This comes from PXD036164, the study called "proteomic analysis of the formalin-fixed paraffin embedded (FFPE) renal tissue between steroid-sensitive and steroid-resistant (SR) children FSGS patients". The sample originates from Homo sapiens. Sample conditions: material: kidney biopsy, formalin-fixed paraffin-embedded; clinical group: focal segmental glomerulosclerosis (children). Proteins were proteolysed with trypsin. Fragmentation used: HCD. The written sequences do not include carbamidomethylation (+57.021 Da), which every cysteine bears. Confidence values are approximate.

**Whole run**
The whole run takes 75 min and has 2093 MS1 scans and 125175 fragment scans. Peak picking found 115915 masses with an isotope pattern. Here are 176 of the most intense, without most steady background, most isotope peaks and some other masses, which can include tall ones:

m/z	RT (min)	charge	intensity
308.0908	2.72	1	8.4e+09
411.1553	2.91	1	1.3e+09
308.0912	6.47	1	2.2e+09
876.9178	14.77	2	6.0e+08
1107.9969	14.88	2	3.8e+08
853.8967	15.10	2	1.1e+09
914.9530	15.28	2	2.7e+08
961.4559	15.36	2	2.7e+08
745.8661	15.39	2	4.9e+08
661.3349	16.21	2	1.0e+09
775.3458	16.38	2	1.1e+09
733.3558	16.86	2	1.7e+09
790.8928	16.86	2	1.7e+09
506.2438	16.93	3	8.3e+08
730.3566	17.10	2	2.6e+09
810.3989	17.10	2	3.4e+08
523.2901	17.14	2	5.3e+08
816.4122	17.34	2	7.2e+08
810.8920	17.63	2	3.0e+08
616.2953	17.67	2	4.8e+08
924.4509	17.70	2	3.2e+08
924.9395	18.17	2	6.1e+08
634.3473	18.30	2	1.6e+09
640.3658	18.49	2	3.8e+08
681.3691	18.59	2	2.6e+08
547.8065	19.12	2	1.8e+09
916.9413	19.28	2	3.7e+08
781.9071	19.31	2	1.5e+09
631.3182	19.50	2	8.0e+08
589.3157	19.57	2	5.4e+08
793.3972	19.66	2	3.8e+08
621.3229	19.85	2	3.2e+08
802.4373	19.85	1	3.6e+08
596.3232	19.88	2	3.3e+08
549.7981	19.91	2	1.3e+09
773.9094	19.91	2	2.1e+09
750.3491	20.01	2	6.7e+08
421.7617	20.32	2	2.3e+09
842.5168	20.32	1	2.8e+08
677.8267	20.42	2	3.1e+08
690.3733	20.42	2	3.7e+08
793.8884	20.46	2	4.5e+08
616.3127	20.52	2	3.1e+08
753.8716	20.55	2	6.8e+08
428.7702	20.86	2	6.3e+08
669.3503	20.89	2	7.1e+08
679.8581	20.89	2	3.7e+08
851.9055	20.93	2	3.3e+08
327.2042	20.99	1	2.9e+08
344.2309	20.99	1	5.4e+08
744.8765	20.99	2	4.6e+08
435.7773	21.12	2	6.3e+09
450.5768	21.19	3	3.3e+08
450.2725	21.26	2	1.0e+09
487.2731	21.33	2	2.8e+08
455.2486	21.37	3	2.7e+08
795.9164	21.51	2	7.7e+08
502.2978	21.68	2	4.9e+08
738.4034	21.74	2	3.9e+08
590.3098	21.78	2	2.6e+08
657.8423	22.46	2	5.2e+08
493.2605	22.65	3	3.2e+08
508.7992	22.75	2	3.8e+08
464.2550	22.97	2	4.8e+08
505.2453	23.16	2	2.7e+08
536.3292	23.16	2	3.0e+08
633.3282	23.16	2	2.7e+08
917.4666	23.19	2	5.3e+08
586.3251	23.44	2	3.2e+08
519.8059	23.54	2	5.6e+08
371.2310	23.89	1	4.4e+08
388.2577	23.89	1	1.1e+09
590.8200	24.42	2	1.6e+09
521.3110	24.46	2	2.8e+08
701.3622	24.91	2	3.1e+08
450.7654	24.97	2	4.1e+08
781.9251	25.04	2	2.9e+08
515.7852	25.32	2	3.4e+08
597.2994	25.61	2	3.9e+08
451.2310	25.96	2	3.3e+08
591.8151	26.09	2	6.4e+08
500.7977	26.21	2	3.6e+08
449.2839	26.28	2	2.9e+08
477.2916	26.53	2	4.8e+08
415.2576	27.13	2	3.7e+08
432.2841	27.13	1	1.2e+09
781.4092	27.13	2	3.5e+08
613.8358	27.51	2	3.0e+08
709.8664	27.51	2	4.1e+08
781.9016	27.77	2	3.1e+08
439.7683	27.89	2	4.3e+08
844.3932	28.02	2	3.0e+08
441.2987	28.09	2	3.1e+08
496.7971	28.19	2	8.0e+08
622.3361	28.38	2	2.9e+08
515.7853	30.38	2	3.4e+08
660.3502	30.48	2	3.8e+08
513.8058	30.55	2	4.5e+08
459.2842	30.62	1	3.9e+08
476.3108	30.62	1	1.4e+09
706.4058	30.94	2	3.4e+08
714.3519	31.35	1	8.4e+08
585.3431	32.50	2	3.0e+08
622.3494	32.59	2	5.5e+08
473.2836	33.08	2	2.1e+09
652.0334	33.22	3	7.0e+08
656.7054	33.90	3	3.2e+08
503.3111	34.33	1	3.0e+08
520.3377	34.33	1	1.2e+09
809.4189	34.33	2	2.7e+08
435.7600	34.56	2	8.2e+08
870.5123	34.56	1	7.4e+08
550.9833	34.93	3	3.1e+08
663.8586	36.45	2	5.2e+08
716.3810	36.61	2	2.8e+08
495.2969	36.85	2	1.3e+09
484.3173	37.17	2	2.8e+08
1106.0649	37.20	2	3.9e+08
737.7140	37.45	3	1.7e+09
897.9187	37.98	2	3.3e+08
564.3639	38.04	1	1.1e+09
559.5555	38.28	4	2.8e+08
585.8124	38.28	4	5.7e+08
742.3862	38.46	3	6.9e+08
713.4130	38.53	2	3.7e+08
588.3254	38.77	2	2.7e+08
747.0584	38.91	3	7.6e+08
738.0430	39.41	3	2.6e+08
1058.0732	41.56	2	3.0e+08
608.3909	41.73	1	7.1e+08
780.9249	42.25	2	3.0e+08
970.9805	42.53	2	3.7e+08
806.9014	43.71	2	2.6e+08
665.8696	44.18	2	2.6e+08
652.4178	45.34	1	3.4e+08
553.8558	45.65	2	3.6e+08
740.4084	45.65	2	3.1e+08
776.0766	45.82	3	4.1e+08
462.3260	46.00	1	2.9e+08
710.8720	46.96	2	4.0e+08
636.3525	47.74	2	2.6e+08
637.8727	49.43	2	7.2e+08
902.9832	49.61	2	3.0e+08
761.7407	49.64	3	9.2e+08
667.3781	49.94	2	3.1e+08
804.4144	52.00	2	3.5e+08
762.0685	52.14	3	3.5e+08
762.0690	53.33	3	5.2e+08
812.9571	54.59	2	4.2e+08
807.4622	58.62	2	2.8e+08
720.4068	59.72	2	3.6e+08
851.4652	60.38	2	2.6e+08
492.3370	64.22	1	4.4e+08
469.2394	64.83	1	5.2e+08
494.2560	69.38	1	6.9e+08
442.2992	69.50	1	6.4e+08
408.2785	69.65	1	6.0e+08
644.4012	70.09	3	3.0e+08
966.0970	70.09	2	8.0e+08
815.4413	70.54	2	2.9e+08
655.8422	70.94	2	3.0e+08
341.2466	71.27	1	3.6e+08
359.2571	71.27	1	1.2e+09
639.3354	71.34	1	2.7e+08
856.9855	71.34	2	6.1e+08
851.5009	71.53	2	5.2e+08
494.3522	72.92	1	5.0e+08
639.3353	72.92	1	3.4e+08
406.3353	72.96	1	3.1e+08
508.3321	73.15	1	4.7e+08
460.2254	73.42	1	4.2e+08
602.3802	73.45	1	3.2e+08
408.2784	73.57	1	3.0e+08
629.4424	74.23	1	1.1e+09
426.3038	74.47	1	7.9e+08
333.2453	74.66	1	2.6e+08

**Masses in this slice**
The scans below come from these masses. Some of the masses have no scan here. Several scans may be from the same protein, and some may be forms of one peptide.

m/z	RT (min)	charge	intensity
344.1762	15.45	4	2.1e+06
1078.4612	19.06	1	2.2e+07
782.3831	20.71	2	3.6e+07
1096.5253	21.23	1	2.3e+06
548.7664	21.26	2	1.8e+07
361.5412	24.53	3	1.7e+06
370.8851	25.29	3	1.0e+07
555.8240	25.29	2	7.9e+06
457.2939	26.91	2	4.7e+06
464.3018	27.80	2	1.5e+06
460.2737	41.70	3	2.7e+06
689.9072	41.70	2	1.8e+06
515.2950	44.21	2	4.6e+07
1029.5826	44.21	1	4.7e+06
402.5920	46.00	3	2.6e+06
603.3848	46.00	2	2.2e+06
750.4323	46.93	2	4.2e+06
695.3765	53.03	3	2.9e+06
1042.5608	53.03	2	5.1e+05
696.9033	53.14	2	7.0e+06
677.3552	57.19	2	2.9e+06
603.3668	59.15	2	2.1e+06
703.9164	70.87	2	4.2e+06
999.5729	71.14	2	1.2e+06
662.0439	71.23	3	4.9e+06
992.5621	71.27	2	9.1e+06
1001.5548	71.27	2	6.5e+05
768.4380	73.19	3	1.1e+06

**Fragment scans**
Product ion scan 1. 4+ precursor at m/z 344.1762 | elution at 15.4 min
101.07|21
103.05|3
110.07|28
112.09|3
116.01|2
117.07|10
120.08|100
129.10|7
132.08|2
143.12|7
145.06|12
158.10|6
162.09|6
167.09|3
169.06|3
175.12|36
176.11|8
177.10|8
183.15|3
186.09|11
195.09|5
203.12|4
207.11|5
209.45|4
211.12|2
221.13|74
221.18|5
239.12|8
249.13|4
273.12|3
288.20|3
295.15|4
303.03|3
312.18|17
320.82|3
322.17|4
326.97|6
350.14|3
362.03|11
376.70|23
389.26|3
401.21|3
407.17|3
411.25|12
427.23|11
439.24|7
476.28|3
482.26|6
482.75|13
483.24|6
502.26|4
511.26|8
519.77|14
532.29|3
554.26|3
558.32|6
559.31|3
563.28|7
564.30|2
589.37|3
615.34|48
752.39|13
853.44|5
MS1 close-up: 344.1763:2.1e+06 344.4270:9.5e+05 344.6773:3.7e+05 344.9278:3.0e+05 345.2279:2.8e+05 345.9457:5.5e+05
Ranked matches: {"TFSGQTHGFVHR": "99%"}
Peak identities: 175.12 [y1]; 312.18 [y2]; 411.25 [y3]; 558.32 [y4]; 615.34 [y5]; 752.39 [y6]; 376.70 [y6(2+)]; 853.44 [y7]; 427.23 [y7(2+)]; 519.77 [y9(2+)]; 563.28 [y10(2+)]; 249.13 [b2]; 158.10 [y1-NH3]; 295.15 [y2-NH3]; 482.26 [y8-H2O(2+)]; 482.75 [y8-NH3(2+)]; 511.26 [y9-NH3(2+)]; 221.13 [a2]; 117.07 [SG-CO internal]; 145.06 [SG internal]; 167.09 [HG-CO internal]; 186.09 [GQ internal]; 195.09 [HG internal]; 211.12 [TH-CO internal]; 239.12 [TH internal]; 273.12 [SGQ internal]; 101.07 [immonium Q]; 110.07 [immonium H]; 112.09 [immonium R-NH3]; 120.08 [immonium F]

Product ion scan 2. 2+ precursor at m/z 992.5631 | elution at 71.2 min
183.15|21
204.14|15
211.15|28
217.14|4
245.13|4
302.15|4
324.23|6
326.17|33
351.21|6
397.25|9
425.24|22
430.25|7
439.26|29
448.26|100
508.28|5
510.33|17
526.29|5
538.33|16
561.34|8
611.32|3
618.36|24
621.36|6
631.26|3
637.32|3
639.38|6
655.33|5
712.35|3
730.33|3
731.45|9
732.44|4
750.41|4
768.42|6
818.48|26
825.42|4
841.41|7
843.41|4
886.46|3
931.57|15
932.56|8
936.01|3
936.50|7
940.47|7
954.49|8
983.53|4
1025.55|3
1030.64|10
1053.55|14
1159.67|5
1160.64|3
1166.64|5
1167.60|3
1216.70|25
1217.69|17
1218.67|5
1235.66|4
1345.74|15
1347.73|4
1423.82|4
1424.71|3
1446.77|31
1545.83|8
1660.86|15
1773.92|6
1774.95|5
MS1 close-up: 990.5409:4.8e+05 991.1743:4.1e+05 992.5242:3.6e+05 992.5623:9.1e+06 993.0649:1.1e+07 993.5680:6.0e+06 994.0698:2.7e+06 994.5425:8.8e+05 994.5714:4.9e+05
Ranked matches: {"LPIDVTEGEVISLGLPFGK": "99%"}
Peak identities: 204.14 [y2]; 351.21 [y3]; 448.26 [y4]; 561.34 [y5]; 618.36 [y6]; 731.45 [y7]; 818.48 [y8]; 931.57 [y9]; 1030.64 [y10]; 1159.67 [y11]; 1216.70 [y12]; 1345.74 [y13]; 1446.77 [y14]; 1660.86 [y16]; 936.01 [y18(2+)]; 211.15 [b2]; 324.23 [b3]; 439.26 [b4]; 538.33 [b5]; 639.38 [b6]; 768.42 [b7]; 954.49 [b9]; 1053.55 [b10]; 1166.64 [b11]; 430.25 [y4-H2O]; 621.36 [b6-H2O]; 750.41 [b7-H2O]; 1235.66 [b12-H2O]; 183.15 [a2]; 510.33 [a5]; 217.14 [PF-CO internal]; 245.13 [PF internal]; 302.15 [PFG internal]; 326.17 [PID internal]; 425.24 [PIDV internal]; 526.29 [PIDVT internal]; 655.33 [PIDVTE internal]

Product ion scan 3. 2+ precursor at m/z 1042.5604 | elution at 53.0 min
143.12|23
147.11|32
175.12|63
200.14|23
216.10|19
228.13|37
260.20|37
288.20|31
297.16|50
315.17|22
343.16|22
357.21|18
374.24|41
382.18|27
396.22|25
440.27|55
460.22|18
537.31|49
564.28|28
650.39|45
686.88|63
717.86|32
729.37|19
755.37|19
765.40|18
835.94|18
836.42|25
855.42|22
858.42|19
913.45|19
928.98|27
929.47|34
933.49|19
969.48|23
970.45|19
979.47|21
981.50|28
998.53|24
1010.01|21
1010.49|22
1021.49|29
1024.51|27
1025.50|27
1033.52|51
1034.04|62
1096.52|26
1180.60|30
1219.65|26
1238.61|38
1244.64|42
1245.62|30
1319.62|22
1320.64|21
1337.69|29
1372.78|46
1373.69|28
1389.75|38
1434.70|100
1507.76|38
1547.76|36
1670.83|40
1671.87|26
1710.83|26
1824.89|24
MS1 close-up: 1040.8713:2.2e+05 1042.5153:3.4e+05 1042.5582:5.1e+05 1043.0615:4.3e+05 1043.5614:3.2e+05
Ranked matches: {"AGVSVYGIVK(me)DSEDIYNLK": "90%"}
Peak identities: 147.11 [y1]; 260.20 [y2]; 374.24 [y3]; 537.31 [y4]; 650.39 [y5]; 765.40 [y6]; 981.50 [y8]; 1096.52 [y9]; 1238.61 [y10]; 1337.69 [y11]; 835.94 [y14(2+)]; 928.98 [y16(2+)]; 228.13 [b3]; 315.17 [b4]; 1434.70 [b14]; 717.86 [b14(2+)]; 1547.76 [b15]; 1710.83 [b16]; 1824.89 [b17]; 969.48 [b18(2+)]; 357.21 [y3-NH3]; 1320.64 [y11-NH3]; 998.53 [y18-NH3(2+)]; 297.16 [b4-H2O]; 396.22 [b5-H2O]; 200.14 [a3]; 1034.04 [precursor-NH3(2+)]; 929.47 [y16(2+) M+1]

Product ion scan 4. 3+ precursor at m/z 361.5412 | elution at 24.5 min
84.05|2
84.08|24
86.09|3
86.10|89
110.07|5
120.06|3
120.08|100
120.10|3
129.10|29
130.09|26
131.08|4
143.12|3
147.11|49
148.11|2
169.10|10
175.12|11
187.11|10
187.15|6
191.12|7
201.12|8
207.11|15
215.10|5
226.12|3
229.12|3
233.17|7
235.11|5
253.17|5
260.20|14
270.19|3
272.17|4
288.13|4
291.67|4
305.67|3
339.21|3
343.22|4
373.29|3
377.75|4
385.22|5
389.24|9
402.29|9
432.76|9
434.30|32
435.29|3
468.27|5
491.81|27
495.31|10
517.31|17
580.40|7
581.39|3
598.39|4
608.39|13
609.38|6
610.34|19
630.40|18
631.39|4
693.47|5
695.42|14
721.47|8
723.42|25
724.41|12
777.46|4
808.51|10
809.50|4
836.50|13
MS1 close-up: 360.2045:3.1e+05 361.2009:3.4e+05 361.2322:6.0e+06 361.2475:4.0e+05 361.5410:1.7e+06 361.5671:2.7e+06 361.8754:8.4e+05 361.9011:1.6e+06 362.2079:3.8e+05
Ranked matches: {"FASFIDKVR": "99%"}
Peak identities: 175.12 [y1]; 402.29 [y3]; 517.31 [y4]; 630.40 [y5]; 777.46 [y6]; 389.24 [y6(2+)]; 432.76 [y7(2+)]; 468.27 [y8(2+)]; 288.13 [b3-H2O]; 191.12 [a2]; 84.08 [immonium K-NH3]; 86.10 [immonium L/I]; 120.08 [immonium F]

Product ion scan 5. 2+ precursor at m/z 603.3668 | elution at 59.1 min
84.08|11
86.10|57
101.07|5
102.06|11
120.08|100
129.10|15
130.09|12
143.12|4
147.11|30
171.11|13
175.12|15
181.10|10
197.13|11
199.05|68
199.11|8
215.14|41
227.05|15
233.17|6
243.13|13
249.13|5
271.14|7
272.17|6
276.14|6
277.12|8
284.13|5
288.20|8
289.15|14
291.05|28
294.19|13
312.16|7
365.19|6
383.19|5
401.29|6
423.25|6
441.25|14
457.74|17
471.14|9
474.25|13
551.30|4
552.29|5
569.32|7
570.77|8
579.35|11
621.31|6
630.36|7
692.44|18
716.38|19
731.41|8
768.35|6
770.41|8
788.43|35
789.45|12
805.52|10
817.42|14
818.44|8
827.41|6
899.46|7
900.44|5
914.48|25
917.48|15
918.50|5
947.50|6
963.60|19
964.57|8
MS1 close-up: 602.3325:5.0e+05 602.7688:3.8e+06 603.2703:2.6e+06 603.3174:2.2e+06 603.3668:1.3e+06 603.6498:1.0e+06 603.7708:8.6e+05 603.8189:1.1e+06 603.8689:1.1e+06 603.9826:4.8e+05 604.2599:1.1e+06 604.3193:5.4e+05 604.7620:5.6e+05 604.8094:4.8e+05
Ranked matches: {"EISAILK(fo)YLK": "90%"}
Peak identities: 147.11 [y1]; 423.25 [y3]; 579.35 [y4]; 692.44 [y5]; 805.52 [y6]; 963.60 [y8]; 243.13 [b2]; 129.10 [y1-H2O]; 130.09 [y1-NH3]; 312.16 [b3-H2O]; 383.19 [b4-H2O]; 102.06 [a1]; 215.14 [a2]; 84.08 [immonium K-NH3]; 86.10 [immonium L/I]

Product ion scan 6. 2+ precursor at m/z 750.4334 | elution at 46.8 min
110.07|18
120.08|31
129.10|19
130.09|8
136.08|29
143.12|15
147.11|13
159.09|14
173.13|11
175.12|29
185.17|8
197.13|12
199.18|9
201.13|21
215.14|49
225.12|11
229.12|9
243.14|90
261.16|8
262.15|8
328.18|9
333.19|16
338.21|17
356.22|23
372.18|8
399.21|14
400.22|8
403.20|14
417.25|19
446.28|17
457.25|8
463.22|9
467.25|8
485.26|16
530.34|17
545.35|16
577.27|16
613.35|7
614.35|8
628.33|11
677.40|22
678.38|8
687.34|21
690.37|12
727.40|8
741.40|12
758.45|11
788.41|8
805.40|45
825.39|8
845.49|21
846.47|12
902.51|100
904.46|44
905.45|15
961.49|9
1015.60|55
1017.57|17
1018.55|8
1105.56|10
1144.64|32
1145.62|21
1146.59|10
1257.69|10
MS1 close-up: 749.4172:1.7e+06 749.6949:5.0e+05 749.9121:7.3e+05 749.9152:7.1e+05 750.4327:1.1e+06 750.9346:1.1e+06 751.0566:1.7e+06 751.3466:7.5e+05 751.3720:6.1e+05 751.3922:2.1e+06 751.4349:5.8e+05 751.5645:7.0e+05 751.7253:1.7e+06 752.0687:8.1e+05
Ranked matches: {"ELLELGSNVVIASR": "99%"}
Peak identities: 175.12 [y1]; 262.15 [y2]; 333.19 [y3]; 446.28 [y4]; 545.35 [y5]; 758.45 [y7]; 845.49 [y8]; 902.51 [y9]; 1015.60 [y10]; 1144.64 [y11]; 243.14 [b2]; 356.22 [b3]; 485.26 [b4]; 677.40 [y13-NH3(2+)]; 225.12 [b2-H2O]; 338.21 [b3-H2O]; 467.25 [b4-H2O]; 215.14 [a2]

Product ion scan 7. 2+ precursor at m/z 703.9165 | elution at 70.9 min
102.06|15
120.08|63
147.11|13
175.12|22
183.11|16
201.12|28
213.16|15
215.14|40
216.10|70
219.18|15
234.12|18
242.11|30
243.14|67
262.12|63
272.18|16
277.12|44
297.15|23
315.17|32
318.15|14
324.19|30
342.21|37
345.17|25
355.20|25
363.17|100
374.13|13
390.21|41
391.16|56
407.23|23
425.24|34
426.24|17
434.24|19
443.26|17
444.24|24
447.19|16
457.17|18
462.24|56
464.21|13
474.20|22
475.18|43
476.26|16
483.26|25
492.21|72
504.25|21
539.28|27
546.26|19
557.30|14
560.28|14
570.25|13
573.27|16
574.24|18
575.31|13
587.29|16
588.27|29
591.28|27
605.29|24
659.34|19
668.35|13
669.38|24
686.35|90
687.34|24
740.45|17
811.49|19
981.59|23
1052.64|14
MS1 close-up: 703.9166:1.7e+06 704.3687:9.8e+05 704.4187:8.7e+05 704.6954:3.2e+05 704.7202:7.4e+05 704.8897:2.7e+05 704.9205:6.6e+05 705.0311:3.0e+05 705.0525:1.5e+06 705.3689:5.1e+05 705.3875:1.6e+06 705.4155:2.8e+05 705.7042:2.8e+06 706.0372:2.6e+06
Ranked matches: {"(ac)-AGALAGLAAGLQVPR": "90%"}
Peak identities: 175.12 [y1]; 272.18 [y2]; 740.45 [y7]; 811.49 [y8]; 981.59 [y10]; 242.11 [b3]; 355.20 [b4]; 426.24 [b5]; 483.26 [b6]

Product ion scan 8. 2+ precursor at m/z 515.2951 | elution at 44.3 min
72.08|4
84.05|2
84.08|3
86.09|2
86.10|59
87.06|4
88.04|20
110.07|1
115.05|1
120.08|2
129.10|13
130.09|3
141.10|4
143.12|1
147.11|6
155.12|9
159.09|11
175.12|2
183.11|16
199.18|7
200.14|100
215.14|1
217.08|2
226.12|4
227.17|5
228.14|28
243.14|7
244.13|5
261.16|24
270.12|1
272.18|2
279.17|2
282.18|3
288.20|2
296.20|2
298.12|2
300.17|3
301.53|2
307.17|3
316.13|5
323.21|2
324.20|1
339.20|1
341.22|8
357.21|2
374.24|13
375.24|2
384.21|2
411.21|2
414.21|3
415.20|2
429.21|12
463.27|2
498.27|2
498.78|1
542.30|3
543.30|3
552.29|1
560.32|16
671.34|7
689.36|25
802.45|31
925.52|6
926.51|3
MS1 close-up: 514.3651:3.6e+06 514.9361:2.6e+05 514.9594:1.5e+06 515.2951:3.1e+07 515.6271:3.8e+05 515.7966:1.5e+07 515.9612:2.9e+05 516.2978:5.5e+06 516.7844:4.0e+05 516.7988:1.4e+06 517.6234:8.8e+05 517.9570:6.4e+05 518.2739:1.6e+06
Ranked matches: {"NLIEWLNK": "99%"}
Peak identities: 147.11 [y1]; 261.16 [y2]; 374.24 [y3]; 560.32 [y4]; 689.36 [y5]; 802.45 [y6]; 228.14 [b2]; 341.22 [b3]; 129.10 [y1-H2O]; 130.09 [y1-NH3]; 244.13 [y2-NH3]; 357.21 [y3-NH3]; 543.30 [y4-NH3]; 671.34 [y5-H2O]; 323.21 [b3-H2O]; 87.06 [a1]; 200.14 [a2]; 199.18 [LI-CO internal]; 227.17 [LI internal]; 243.14 [IE internal]; 272.18 [WL-CO internal]; 298.12 [EW-H2O internal]; 300.17 [WL internal]; 316.13 [EW internal]; 411.21 [IEW-H2O internal]; 414.21 [WLN internal]; 429.21 [IEW internal]; 84.05 [immonium E-H2O]; 84.08 [immonium K-NH3]; 86.10 [immonium L/I]; 159.09 [immonium W]

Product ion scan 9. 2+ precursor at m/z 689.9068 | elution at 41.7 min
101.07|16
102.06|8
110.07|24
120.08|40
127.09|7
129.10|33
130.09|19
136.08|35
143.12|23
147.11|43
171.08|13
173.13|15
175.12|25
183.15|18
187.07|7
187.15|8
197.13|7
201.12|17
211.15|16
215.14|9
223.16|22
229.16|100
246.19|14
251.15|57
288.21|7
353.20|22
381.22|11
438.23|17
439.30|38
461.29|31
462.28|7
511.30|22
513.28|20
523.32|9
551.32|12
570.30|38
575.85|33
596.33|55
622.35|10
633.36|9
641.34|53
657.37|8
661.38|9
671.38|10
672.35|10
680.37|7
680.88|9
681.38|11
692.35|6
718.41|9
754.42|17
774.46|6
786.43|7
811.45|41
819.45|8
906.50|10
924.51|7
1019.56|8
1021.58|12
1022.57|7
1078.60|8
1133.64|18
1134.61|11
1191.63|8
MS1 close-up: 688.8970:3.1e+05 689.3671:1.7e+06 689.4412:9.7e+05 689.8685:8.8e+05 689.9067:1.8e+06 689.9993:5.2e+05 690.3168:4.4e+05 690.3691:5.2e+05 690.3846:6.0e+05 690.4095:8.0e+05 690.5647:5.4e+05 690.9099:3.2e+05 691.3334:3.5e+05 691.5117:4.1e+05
Ranked matches: unassigned

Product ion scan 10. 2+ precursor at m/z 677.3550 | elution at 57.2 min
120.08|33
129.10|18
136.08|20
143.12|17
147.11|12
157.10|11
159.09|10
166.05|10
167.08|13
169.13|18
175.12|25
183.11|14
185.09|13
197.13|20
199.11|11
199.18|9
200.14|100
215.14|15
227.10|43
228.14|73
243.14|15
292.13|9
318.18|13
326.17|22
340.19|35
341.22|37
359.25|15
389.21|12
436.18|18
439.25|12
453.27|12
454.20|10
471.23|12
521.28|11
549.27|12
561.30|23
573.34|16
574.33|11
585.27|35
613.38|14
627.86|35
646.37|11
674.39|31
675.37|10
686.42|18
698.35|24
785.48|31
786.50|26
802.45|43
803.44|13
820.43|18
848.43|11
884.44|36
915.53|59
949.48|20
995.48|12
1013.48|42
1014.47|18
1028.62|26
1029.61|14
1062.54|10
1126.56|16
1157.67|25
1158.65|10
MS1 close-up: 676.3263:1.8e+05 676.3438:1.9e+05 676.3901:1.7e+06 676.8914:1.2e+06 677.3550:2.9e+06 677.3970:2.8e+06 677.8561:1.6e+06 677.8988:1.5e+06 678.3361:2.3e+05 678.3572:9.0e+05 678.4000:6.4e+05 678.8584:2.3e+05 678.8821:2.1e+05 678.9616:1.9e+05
Relative to scan 8, this peptide measures about 324.12 Da heavier. Shared peaks include scan 8's b2 and b3. Moved by the same mass: that scan's y1 to 471.23 (y3 here), y2 to 585.27 (y4 here), y3 to 698.35 (y5 here), y4 to 884.44 (y6 here), y5 to 1013.48 (y7 here).
Ranked matches: {"NLIEWLNK(me)YM(ox)": "90%"}
Peak identities: 166.05 [y1]; 471.23 [y3]; 585.27 [y4]; 698.35 [y5]; 884.44 [y6]; 1013.48 [y7]; 1126.56 [y8]; 228.14 [b2]; 341.22 [b3]; 454.20 [y3-NH3]; 521.28 [y4-CH4SO]; 949.48 [y7-CH4SO]; 995.48 [y7-H2O]; 200.14 [a2]; 136.08 [immonium Y]; 159.09 [immonium W]

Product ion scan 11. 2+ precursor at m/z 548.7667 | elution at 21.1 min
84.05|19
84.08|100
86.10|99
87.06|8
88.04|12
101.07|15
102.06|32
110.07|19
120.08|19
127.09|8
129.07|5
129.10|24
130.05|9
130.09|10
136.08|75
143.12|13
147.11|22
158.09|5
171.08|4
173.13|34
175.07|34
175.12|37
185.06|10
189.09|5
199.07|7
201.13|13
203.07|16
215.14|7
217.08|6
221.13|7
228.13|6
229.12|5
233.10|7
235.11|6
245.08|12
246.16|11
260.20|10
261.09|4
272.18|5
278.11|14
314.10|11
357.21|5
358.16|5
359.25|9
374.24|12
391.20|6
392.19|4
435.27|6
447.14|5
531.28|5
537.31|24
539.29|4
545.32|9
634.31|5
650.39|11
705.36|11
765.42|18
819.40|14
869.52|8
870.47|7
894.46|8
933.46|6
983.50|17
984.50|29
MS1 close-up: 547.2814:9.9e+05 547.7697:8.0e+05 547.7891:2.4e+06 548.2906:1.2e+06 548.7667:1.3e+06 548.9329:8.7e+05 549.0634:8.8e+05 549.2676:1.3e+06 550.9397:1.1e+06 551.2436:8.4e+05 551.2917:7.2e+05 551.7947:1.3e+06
Compared with scan 3, this peptide measures about 987.59 Da lighter. Shared peaks include scan 3's y1, y2, y3, y4, y5 and y6.
Ranked matches: {"DSEDIYNLK": "99%"}
Peak identities: 147.11 [y1]; 260.20 [y2]; 374.24 [y3]; 537.31 [y4]; 650.39 [y5]; 765.42 [y6]; 894.46 [y7]; 203.07 [b2]; 447.14 [b4]; 129.10 [y1-H2O]; 130.09 [y1-NH3]; 357.21 [y3-NH3]; 185.06 [b2-H2O]; 314.10 [b3-H2O]; 88.04 [a1]; 175.07 [a2]; 358.16 [EDI internal]; 392.19 [DIY internal]; 84.05 [immonium E-H2O]; 84.08 [immonium K-NH3]; 86.10 [immonium L/I]; 87.06 [immonium N]; 102.06 [immonium E]; 136.08 [immonium Y]

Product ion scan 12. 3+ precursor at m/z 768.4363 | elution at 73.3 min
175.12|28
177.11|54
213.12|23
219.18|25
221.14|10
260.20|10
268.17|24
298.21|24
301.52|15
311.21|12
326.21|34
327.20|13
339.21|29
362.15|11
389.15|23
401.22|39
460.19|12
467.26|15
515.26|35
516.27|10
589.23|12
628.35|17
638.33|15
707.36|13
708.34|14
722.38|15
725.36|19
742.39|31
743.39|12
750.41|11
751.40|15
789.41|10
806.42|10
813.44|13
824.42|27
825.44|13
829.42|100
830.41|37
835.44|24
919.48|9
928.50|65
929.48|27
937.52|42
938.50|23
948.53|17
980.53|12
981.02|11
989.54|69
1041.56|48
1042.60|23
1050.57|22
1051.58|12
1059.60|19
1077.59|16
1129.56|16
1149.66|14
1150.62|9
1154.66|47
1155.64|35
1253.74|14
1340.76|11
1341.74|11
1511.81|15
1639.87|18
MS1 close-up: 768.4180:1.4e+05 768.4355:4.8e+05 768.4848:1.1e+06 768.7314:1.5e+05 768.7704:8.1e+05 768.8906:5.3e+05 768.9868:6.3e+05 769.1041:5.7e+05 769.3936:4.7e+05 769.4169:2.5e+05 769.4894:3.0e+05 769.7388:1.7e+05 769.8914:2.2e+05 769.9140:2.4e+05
Ranked matches: {"(fo)-IAIPGLAGAGNSVLLVSNLNPER": "80%", "none of these": "20%"}
Peak identities: 401.22 [y3]; 515.26 [y4]; 628.35 [y5]; 742.39 [y6]; 829.42 [y7]; 928.50 [y8]; 1041.56 [y9]; 1154.66 [y10]; 1253.74 [y11]; 1340.76 [y12]; 1511.81 [y14]; 1639.87 [y16]; 989.54 [y20(2+)]; 213.12 [b2]; 326.21 [b3]; 1050.57 [b12]; 725.36 [y6-NH3]; 980.53 [y20-H2O(2+)]; 981.02 [y20-NH3(2+)]; 298.21 [a3]; 268.17 [IPG internal]; 339.21 [AIPG internal]

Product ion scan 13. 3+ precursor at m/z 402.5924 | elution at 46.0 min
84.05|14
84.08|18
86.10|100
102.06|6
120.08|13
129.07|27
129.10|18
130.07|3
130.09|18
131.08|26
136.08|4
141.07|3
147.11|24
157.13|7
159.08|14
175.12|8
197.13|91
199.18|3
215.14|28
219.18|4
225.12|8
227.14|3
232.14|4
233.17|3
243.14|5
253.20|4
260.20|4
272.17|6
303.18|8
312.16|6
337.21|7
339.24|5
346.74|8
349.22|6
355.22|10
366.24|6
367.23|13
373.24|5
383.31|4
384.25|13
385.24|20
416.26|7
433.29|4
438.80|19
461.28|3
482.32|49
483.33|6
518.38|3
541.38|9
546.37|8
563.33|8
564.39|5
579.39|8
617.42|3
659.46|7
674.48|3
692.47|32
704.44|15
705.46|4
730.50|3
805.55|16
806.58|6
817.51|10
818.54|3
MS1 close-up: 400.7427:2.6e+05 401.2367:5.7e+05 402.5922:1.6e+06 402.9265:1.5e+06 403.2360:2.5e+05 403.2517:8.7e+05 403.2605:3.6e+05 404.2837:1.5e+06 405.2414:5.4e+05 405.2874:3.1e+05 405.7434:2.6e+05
Ranked matches: {"EISAILK(me2)YLK": "85%", "none of these": "15%"}
Peak identities: 147.11 [y1]; 260.20 [y2]; 579.39 [y4]; 692.47 [y5]; 346.74 [y5(2+)]; 805.55 [y6]; 438.80 [y7(2+)]; 482.32 [y8(2+)]; 243.14 [b2]; 129.10 [y1-H2O]; 130.09 [y1-NH3]; 225.12 [b2-H2O]; 312.16 [b3-H2O]; 102.06 [a1]; 215.14 [a2]; 131.08 [SA-CO internal]; 141.07 [SA-H2O internal]; 159.08 [SA internal]; 546.37 [ILK(me2)Y internal]; 84.05 [immonium E-H2O]; 84.08 [immonium K-NH3]; 86.10 [immonium L/I]; 136.08 [immonium Y]

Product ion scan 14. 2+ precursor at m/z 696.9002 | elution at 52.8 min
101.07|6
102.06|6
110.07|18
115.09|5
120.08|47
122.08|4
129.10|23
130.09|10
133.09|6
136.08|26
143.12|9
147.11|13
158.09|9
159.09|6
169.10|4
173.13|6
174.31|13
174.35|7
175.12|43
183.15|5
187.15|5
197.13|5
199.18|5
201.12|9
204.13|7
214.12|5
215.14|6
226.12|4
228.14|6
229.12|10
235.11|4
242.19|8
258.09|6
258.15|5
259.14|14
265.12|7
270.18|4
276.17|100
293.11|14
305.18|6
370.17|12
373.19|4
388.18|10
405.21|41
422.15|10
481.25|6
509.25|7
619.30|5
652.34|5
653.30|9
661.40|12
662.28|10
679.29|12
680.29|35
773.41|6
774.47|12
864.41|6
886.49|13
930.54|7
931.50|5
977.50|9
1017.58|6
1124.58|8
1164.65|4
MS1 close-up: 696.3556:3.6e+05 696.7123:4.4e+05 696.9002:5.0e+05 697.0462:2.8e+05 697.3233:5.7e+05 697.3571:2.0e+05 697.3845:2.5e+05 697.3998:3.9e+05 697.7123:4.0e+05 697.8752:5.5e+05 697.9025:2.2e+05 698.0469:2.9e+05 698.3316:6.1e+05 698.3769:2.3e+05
Ranked matches: {"IDFSK(fo)LTSLNVK": "65%", "none of these": "35%"}
Peak identities: 147.11 [y1]; 661.40 [y6]; 774.47 [y7]; 930.54 [y8]; 1017.58 [y9]; 1164.65 [y10]; 229.12 [b2]; 619.30 [b5]; 129.10 [y1-H2O]; 130.09 [y1-NH3]; 201.12 [a2]; 120.08 [immonium F]

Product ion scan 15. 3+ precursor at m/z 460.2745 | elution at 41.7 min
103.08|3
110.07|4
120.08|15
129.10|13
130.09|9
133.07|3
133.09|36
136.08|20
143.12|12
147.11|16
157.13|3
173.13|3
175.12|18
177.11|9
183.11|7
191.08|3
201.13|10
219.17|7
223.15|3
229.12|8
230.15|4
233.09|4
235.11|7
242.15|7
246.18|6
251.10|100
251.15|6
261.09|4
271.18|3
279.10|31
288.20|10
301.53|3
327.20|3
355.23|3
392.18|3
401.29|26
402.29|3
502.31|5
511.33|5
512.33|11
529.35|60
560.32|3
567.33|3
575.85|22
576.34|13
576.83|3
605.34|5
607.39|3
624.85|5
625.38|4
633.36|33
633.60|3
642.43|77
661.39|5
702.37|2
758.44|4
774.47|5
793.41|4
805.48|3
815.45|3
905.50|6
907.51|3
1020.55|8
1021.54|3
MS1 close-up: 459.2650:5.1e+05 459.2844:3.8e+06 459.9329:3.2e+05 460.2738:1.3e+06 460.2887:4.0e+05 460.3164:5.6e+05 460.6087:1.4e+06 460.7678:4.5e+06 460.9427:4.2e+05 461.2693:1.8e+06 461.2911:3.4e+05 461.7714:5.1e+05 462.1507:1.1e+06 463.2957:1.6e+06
Ranked matches: {"IDFSK(me)LTSLNVK": "90%"}
Peak identities: 147.11 [y1]; 246.18 [y2]; 661.39 [y6]; 774.47 [y7]; 502.31 [y9(2+)]; 575.85 [y10(2+)]; 633.36 [y11(2+)]; 229.12 [b2]; 605.34 [b5]; 129.10 [y1-H2O]; 130.09 [y1-NH3]; 567.33 [y10-NH3(2+)]; 624.85 [y11-NH3(2+)]; 201.13 [a2]; 120.08 [immonium F]

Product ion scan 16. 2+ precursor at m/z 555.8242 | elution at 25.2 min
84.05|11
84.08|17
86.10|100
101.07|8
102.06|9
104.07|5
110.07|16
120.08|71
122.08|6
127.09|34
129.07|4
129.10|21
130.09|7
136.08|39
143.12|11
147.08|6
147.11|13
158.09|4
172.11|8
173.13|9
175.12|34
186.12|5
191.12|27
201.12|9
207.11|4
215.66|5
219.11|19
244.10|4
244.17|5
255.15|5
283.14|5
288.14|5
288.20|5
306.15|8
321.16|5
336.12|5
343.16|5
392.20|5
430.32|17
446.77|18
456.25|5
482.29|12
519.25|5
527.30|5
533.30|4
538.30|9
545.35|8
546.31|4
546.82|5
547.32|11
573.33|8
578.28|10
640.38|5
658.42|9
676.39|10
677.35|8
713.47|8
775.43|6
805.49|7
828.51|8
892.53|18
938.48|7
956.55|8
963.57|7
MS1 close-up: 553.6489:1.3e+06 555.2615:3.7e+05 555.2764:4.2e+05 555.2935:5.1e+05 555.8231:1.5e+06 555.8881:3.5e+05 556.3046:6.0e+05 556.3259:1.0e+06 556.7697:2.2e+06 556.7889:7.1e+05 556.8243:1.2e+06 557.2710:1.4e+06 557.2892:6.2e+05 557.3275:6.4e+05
Against scan 4, the neutral mass is about 28.03 Da heavier. The peaks in common include scan 4's y1. Shifted by that mass, divided by the ion's charge: scan 4's y3 to 430.32, y4 to 545.35, y5 to 658.42, y6 to 805.49, y7(2+) to 446.77.
Ranked matches: {"FASFIDK(me2)VR": "90%"}
Peak identities: 175.12 [y1]; 430.32 [y3]; 545.35 [y4]; 658.42 [y5]; 805.49 [y6]; 892.53 [y7]; 446.77 [y7(2+)]; 963.57 [y8]; 482.29 [y8(2+)]; 219.11 [b2]; 306.15 [b3]; 158.09 [y1-NH3]; 191.12 [a2]; 546.82 [precursor-H2O(2+)]; 86.10 [immonium L/I]; 120.08 [immonium F]

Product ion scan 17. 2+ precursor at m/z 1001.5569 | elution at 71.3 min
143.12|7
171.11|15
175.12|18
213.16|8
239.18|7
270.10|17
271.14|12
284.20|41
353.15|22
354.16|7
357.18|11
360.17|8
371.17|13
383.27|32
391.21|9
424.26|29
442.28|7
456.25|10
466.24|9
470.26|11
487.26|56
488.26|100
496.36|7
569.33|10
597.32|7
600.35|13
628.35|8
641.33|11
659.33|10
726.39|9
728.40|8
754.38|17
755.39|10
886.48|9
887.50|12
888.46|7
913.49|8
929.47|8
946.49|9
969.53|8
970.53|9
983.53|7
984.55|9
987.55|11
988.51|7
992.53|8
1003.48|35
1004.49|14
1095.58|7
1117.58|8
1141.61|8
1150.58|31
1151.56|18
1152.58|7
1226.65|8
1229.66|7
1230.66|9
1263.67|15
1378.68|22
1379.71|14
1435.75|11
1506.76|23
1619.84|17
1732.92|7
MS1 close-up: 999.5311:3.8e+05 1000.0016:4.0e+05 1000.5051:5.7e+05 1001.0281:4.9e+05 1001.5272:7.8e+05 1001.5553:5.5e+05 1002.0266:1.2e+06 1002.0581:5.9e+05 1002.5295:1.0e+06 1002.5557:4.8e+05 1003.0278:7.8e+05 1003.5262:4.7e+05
Ranked matches: {"AVIVIQDIFGW(diox)QLPNTR": "90%"}
Peak identities: 175.12 [y1]; 487.26 [y4]; 600.35 [y5]; 728.40 [y6]; 946.49 [y7]; 1150.58 [y9]; 1263.67 [y10]; 1378.68 [y11]; 1506.76 [y12]; 1619.84 [y13]; 171.11 [b2]; 284.20 [b3]; 383.27 [b4]; 496.36 [b5]; 929.47 [y7-NH3]; 143.12 [a2]; 992.53 [precursor-H2O(2+)]; 357.18 [IQD internal]; 456.25 [VIQD internal]

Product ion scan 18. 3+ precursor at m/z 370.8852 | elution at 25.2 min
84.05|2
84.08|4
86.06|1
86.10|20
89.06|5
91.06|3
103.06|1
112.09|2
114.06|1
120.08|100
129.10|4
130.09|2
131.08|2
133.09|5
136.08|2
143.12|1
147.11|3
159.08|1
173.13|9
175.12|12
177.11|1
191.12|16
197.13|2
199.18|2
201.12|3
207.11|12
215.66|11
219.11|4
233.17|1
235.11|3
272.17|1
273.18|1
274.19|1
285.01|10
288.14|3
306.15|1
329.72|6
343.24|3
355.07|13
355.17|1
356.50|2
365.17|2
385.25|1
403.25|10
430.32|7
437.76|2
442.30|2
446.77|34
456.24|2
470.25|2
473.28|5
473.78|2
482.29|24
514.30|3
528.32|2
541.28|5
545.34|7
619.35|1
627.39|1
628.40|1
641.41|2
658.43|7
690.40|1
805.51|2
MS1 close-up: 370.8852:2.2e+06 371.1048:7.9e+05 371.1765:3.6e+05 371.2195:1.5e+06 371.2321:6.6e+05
Same neutral mass as scan 16, in a different charge state and at about the same time. Recurring here: that scan's b2, b3, y1, y3, y4, y5, y7(2+) and y8(2+).
Ranked matches: {"FASFIDK(me2)VR": "90%"}
Peak identities: 175.12 [y1]; 430.32 [y3]; 215.66 [y3(2+)]; 545.34 [y4]; 273.18 [y4(2+)]; 658.43 [y5]; 329.72 [y5(2+)]; 403.25 [y6(2+)]; 446.77 [y7(2+)]; 482.29 [y8(2+)]; 219.11 [b2]; 306.15 [b3]; 528.32 [y4-NH3]; 437.76 [y7-H2O(2+)]; 473.28 [y8-H2O(2+)]; 473.78 [y8-NH3(2+)]; 288.14 [b3-H2O]; 191.12 [a2]; 131.08 [AS-CO internal]; 159.08 [AS internal]; 207.11 [SF-CO internal]; 235.11 [SF internal]; 86.10 [immonium L/I]; 112.09 [immonium R-NH3]; 120.08 [immonium F]

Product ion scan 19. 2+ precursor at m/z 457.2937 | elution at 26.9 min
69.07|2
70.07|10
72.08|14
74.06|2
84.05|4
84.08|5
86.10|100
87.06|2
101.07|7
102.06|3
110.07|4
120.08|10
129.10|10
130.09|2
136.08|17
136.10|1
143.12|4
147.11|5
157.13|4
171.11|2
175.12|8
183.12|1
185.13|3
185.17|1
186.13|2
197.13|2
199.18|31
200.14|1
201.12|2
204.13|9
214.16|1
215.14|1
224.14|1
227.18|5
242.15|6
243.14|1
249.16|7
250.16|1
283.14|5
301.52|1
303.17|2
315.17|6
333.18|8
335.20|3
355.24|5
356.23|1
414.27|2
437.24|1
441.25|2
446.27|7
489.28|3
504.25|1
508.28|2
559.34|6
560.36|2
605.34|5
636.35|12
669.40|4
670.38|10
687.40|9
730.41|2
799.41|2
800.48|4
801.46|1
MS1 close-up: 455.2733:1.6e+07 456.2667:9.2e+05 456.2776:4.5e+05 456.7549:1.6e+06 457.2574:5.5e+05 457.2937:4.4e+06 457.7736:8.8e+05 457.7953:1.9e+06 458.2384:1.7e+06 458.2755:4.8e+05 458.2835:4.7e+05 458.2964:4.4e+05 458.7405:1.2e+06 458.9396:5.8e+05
Ranked matches: {"IIQLIEGK": "99%"}
Peak identities: 147.11 [y1]; 204.13 [y2]; 333.18 [y3]; 446.27 [y4]; 559.34 [y5]; 687.40 [y6]; 800.48 [y7]; 227.18 [b2]; 355.24 [b3]; 129.10 [y1-H2O]; 130.09 [y1-NH3]; 186.13 [y2-H2O]; 315.17 [y3-H2O]; 669.40 [y6-H2O]; 670.38 [y6-NH3]; 335.20 [y6-H2O(2+)]; 199.18 [a2]; 214.16 [IQ-CO internal]; 242.15 [IQ internal]; 84.05 [immonium E-H2O]; 84.08 [immonium K-NH3]; 86.10 [immonium L/I]; 101.07 [immonium Q]; 102.06 [immonium E]

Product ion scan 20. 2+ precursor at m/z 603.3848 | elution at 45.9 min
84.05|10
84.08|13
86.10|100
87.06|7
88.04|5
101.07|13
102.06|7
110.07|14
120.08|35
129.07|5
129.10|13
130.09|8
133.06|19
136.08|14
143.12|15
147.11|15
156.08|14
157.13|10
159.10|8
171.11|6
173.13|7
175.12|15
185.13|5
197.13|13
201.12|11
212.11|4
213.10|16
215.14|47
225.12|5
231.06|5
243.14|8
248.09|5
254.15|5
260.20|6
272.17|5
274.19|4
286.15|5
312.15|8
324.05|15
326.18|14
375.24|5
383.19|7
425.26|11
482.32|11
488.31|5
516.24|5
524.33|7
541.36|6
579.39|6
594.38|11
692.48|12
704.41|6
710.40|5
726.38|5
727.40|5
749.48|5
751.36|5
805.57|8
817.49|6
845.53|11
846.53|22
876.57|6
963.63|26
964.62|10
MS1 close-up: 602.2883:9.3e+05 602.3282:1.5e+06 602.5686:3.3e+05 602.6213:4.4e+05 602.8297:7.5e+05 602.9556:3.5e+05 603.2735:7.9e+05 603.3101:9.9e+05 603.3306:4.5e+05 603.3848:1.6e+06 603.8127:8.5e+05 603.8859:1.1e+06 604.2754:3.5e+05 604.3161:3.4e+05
The same neutral mass as scan 13, at another charge and at about the same time. Shared peaks include that scan's b2, y1, y2, y4, y5, y6 and y8(2+).
Ranked matches: {"EISAILK(me2)YLK": "85%", "none of these": "15%"}
Peak identities: 147.11 [y1]; 260.20 [y2]; 579.39 [y4]; 692.48 [y5]; 805.57 [y6]; 963.63 [y8]; 482.32 [y8(2+)]; 243.14 [b2]; 129.10 [y1-H2O]; 130.09 [y1-NH3]; 225.12 [b2-H2O]; 312.15 [b3-H2O]; 383.19 [b4-H2O]; 102.06 [a1]; 215.14 [a2]; 594.38 [precursor-H2O(2+)]; 157.13 [AI-CO internal]; 173.13 [IS-CO internal]; 185.13 [AI internal]; 201.12 [IS internal]; 84.05 [immonium E-H2O]; 84.08 [immonium K-NH3]; 86.10 [immonium L/I]; 136.08 [immonium Y]

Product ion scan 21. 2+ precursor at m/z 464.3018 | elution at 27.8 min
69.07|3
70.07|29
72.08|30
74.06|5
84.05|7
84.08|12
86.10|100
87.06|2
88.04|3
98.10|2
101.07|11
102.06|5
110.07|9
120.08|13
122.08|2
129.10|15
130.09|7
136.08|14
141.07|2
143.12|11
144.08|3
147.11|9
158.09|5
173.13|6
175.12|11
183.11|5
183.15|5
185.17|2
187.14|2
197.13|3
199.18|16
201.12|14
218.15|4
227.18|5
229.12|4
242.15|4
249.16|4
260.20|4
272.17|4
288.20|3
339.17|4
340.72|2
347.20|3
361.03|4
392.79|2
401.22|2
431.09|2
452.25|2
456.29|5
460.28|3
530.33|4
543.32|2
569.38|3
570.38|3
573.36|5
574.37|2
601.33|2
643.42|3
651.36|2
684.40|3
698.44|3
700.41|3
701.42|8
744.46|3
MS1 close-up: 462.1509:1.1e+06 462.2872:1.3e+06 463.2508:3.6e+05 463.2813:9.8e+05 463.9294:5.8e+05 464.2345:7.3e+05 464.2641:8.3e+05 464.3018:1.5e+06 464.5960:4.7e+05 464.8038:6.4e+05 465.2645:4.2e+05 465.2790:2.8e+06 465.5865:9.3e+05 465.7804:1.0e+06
Ranked matches: {"IIQLIE(me)GK": "25%", "none of these": "75%"}
Peak identities: 147.11 [y1]; 347.20 [y3]; 460.28 [y4]; 573.36 [y5]; 701.42 [y6]; 227.18 [b2]; 129.10 [y1-H2O]; 130.09 [y1-NH3]; 684.40 [y6-NH3]; 199.18 [a2]; 84.05 [immonium Q-NH3]; 84.08 [immonium K-NH3]; 86.10 [immonium L/I]; 101.07 [immonium Q]

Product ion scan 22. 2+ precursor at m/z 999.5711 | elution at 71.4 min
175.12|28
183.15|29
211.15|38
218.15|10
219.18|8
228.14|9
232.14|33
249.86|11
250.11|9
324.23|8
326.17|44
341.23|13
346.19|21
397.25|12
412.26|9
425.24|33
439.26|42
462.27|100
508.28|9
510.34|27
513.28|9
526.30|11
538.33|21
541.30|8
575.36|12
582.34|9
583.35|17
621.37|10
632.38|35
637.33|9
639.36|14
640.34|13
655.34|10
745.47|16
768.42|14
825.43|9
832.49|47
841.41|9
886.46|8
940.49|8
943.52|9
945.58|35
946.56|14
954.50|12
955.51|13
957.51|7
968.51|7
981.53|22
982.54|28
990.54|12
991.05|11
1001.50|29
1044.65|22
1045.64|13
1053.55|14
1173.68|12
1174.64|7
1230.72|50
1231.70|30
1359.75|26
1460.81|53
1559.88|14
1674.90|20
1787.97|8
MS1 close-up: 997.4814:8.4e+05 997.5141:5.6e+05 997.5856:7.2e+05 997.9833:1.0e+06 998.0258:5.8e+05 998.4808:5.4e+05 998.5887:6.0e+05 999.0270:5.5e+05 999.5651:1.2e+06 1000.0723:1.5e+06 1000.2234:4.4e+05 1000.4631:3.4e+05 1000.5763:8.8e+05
Ranked matches: unidentified

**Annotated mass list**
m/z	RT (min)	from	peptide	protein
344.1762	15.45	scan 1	TFSGQTHGFVHR	CMBL
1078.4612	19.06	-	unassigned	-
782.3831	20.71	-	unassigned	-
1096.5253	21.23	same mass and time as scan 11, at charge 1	DSEDIYNLK	CMBL
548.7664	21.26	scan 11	DSEDIYNLK	CMBL
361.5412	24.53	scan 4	FASFIDKVR	KRT1 (or a close relative), a contaminant
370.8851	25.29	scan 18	FASFIDK(me2)VR	KRT1 (or a close relative), a contaminant
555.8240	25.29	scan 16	FASFIDK(me2)VR	KRT1 (or a close relative), a contaminant
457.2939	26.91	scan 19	IIQLIEGK	BPNT1
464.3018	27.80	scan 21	IIQLIE(me)GK (only a guess)	BPNT1, if the peptide is right
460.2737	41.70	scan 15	IDFSK(me)LTSLNVK	PTBP1 (or a close relative)
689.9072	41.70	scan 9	unassigned	-
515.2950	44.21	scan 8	NLIEWLNK	CMBL
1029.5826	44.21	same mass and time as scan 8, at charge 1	NLIEWLNK	CMBL
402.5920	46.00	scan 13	EISAILK(me2)YLK	CMBL
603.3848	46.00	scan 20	EISAILK(me2)YLK	CMBL
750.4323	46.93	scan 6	ELLELGSNVVIASR	PECR
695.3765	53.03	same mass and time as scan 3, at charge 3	AGVSVYGIVK(me)DSEDIYNLK	CMBL
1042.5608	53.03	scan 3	AGVSVYGIVK(me)DSEDIYNLK	CMBL
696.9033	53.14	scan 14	IDFSK(fo)LTSLNVK (uncertain)	PTBP1 (or a close relative), if the peptide is right
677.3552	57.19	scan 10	NLIEWLNK(me)YM(ox)	CMBL
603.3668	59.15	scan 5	EISAILK(fo)YLK	CMBL
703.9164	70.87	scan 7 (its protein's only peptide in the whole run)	(ac)-AGALAGLAAGLQVPR	MLXIPL (rests on one peptide)
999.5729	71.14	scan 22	unassigned	-
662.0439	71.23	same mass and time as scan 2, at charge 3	LPIDVTEGEVISLGLPFGK	PTBP1
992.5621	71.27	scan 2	LPIDVTEGEVISLGLPFGK	PTBP1
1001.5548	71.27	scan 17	AVIVIQDIFGW(diox)QLPNTR	CMBL
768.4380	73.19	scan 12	(fo)-IAIPGLAGAGNSVLLVSNLNPER (uncertain)	PTBP1, if the peptide is right

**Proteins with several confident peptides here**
- Scans 1, 3, 5, 8, 10, 11, 13, 17 and 20: 7 peptides of Carboxymethylenebutenolidase homolog (CMBL, Q96DG6). These scans cover residues 44-60, 109-118, 150-168, 206-217 and 236-245 of its 245 residues.
- Scans 2 and 15: 2 peptides of Polypyrimidine tract-binding protein 1 (PTBP1, P26599). These scans cover residues 66-84 and 255-266 of its 557 residues. 1 of the peptides could also come from a close relative. Scans 12 and 14 may belong here too.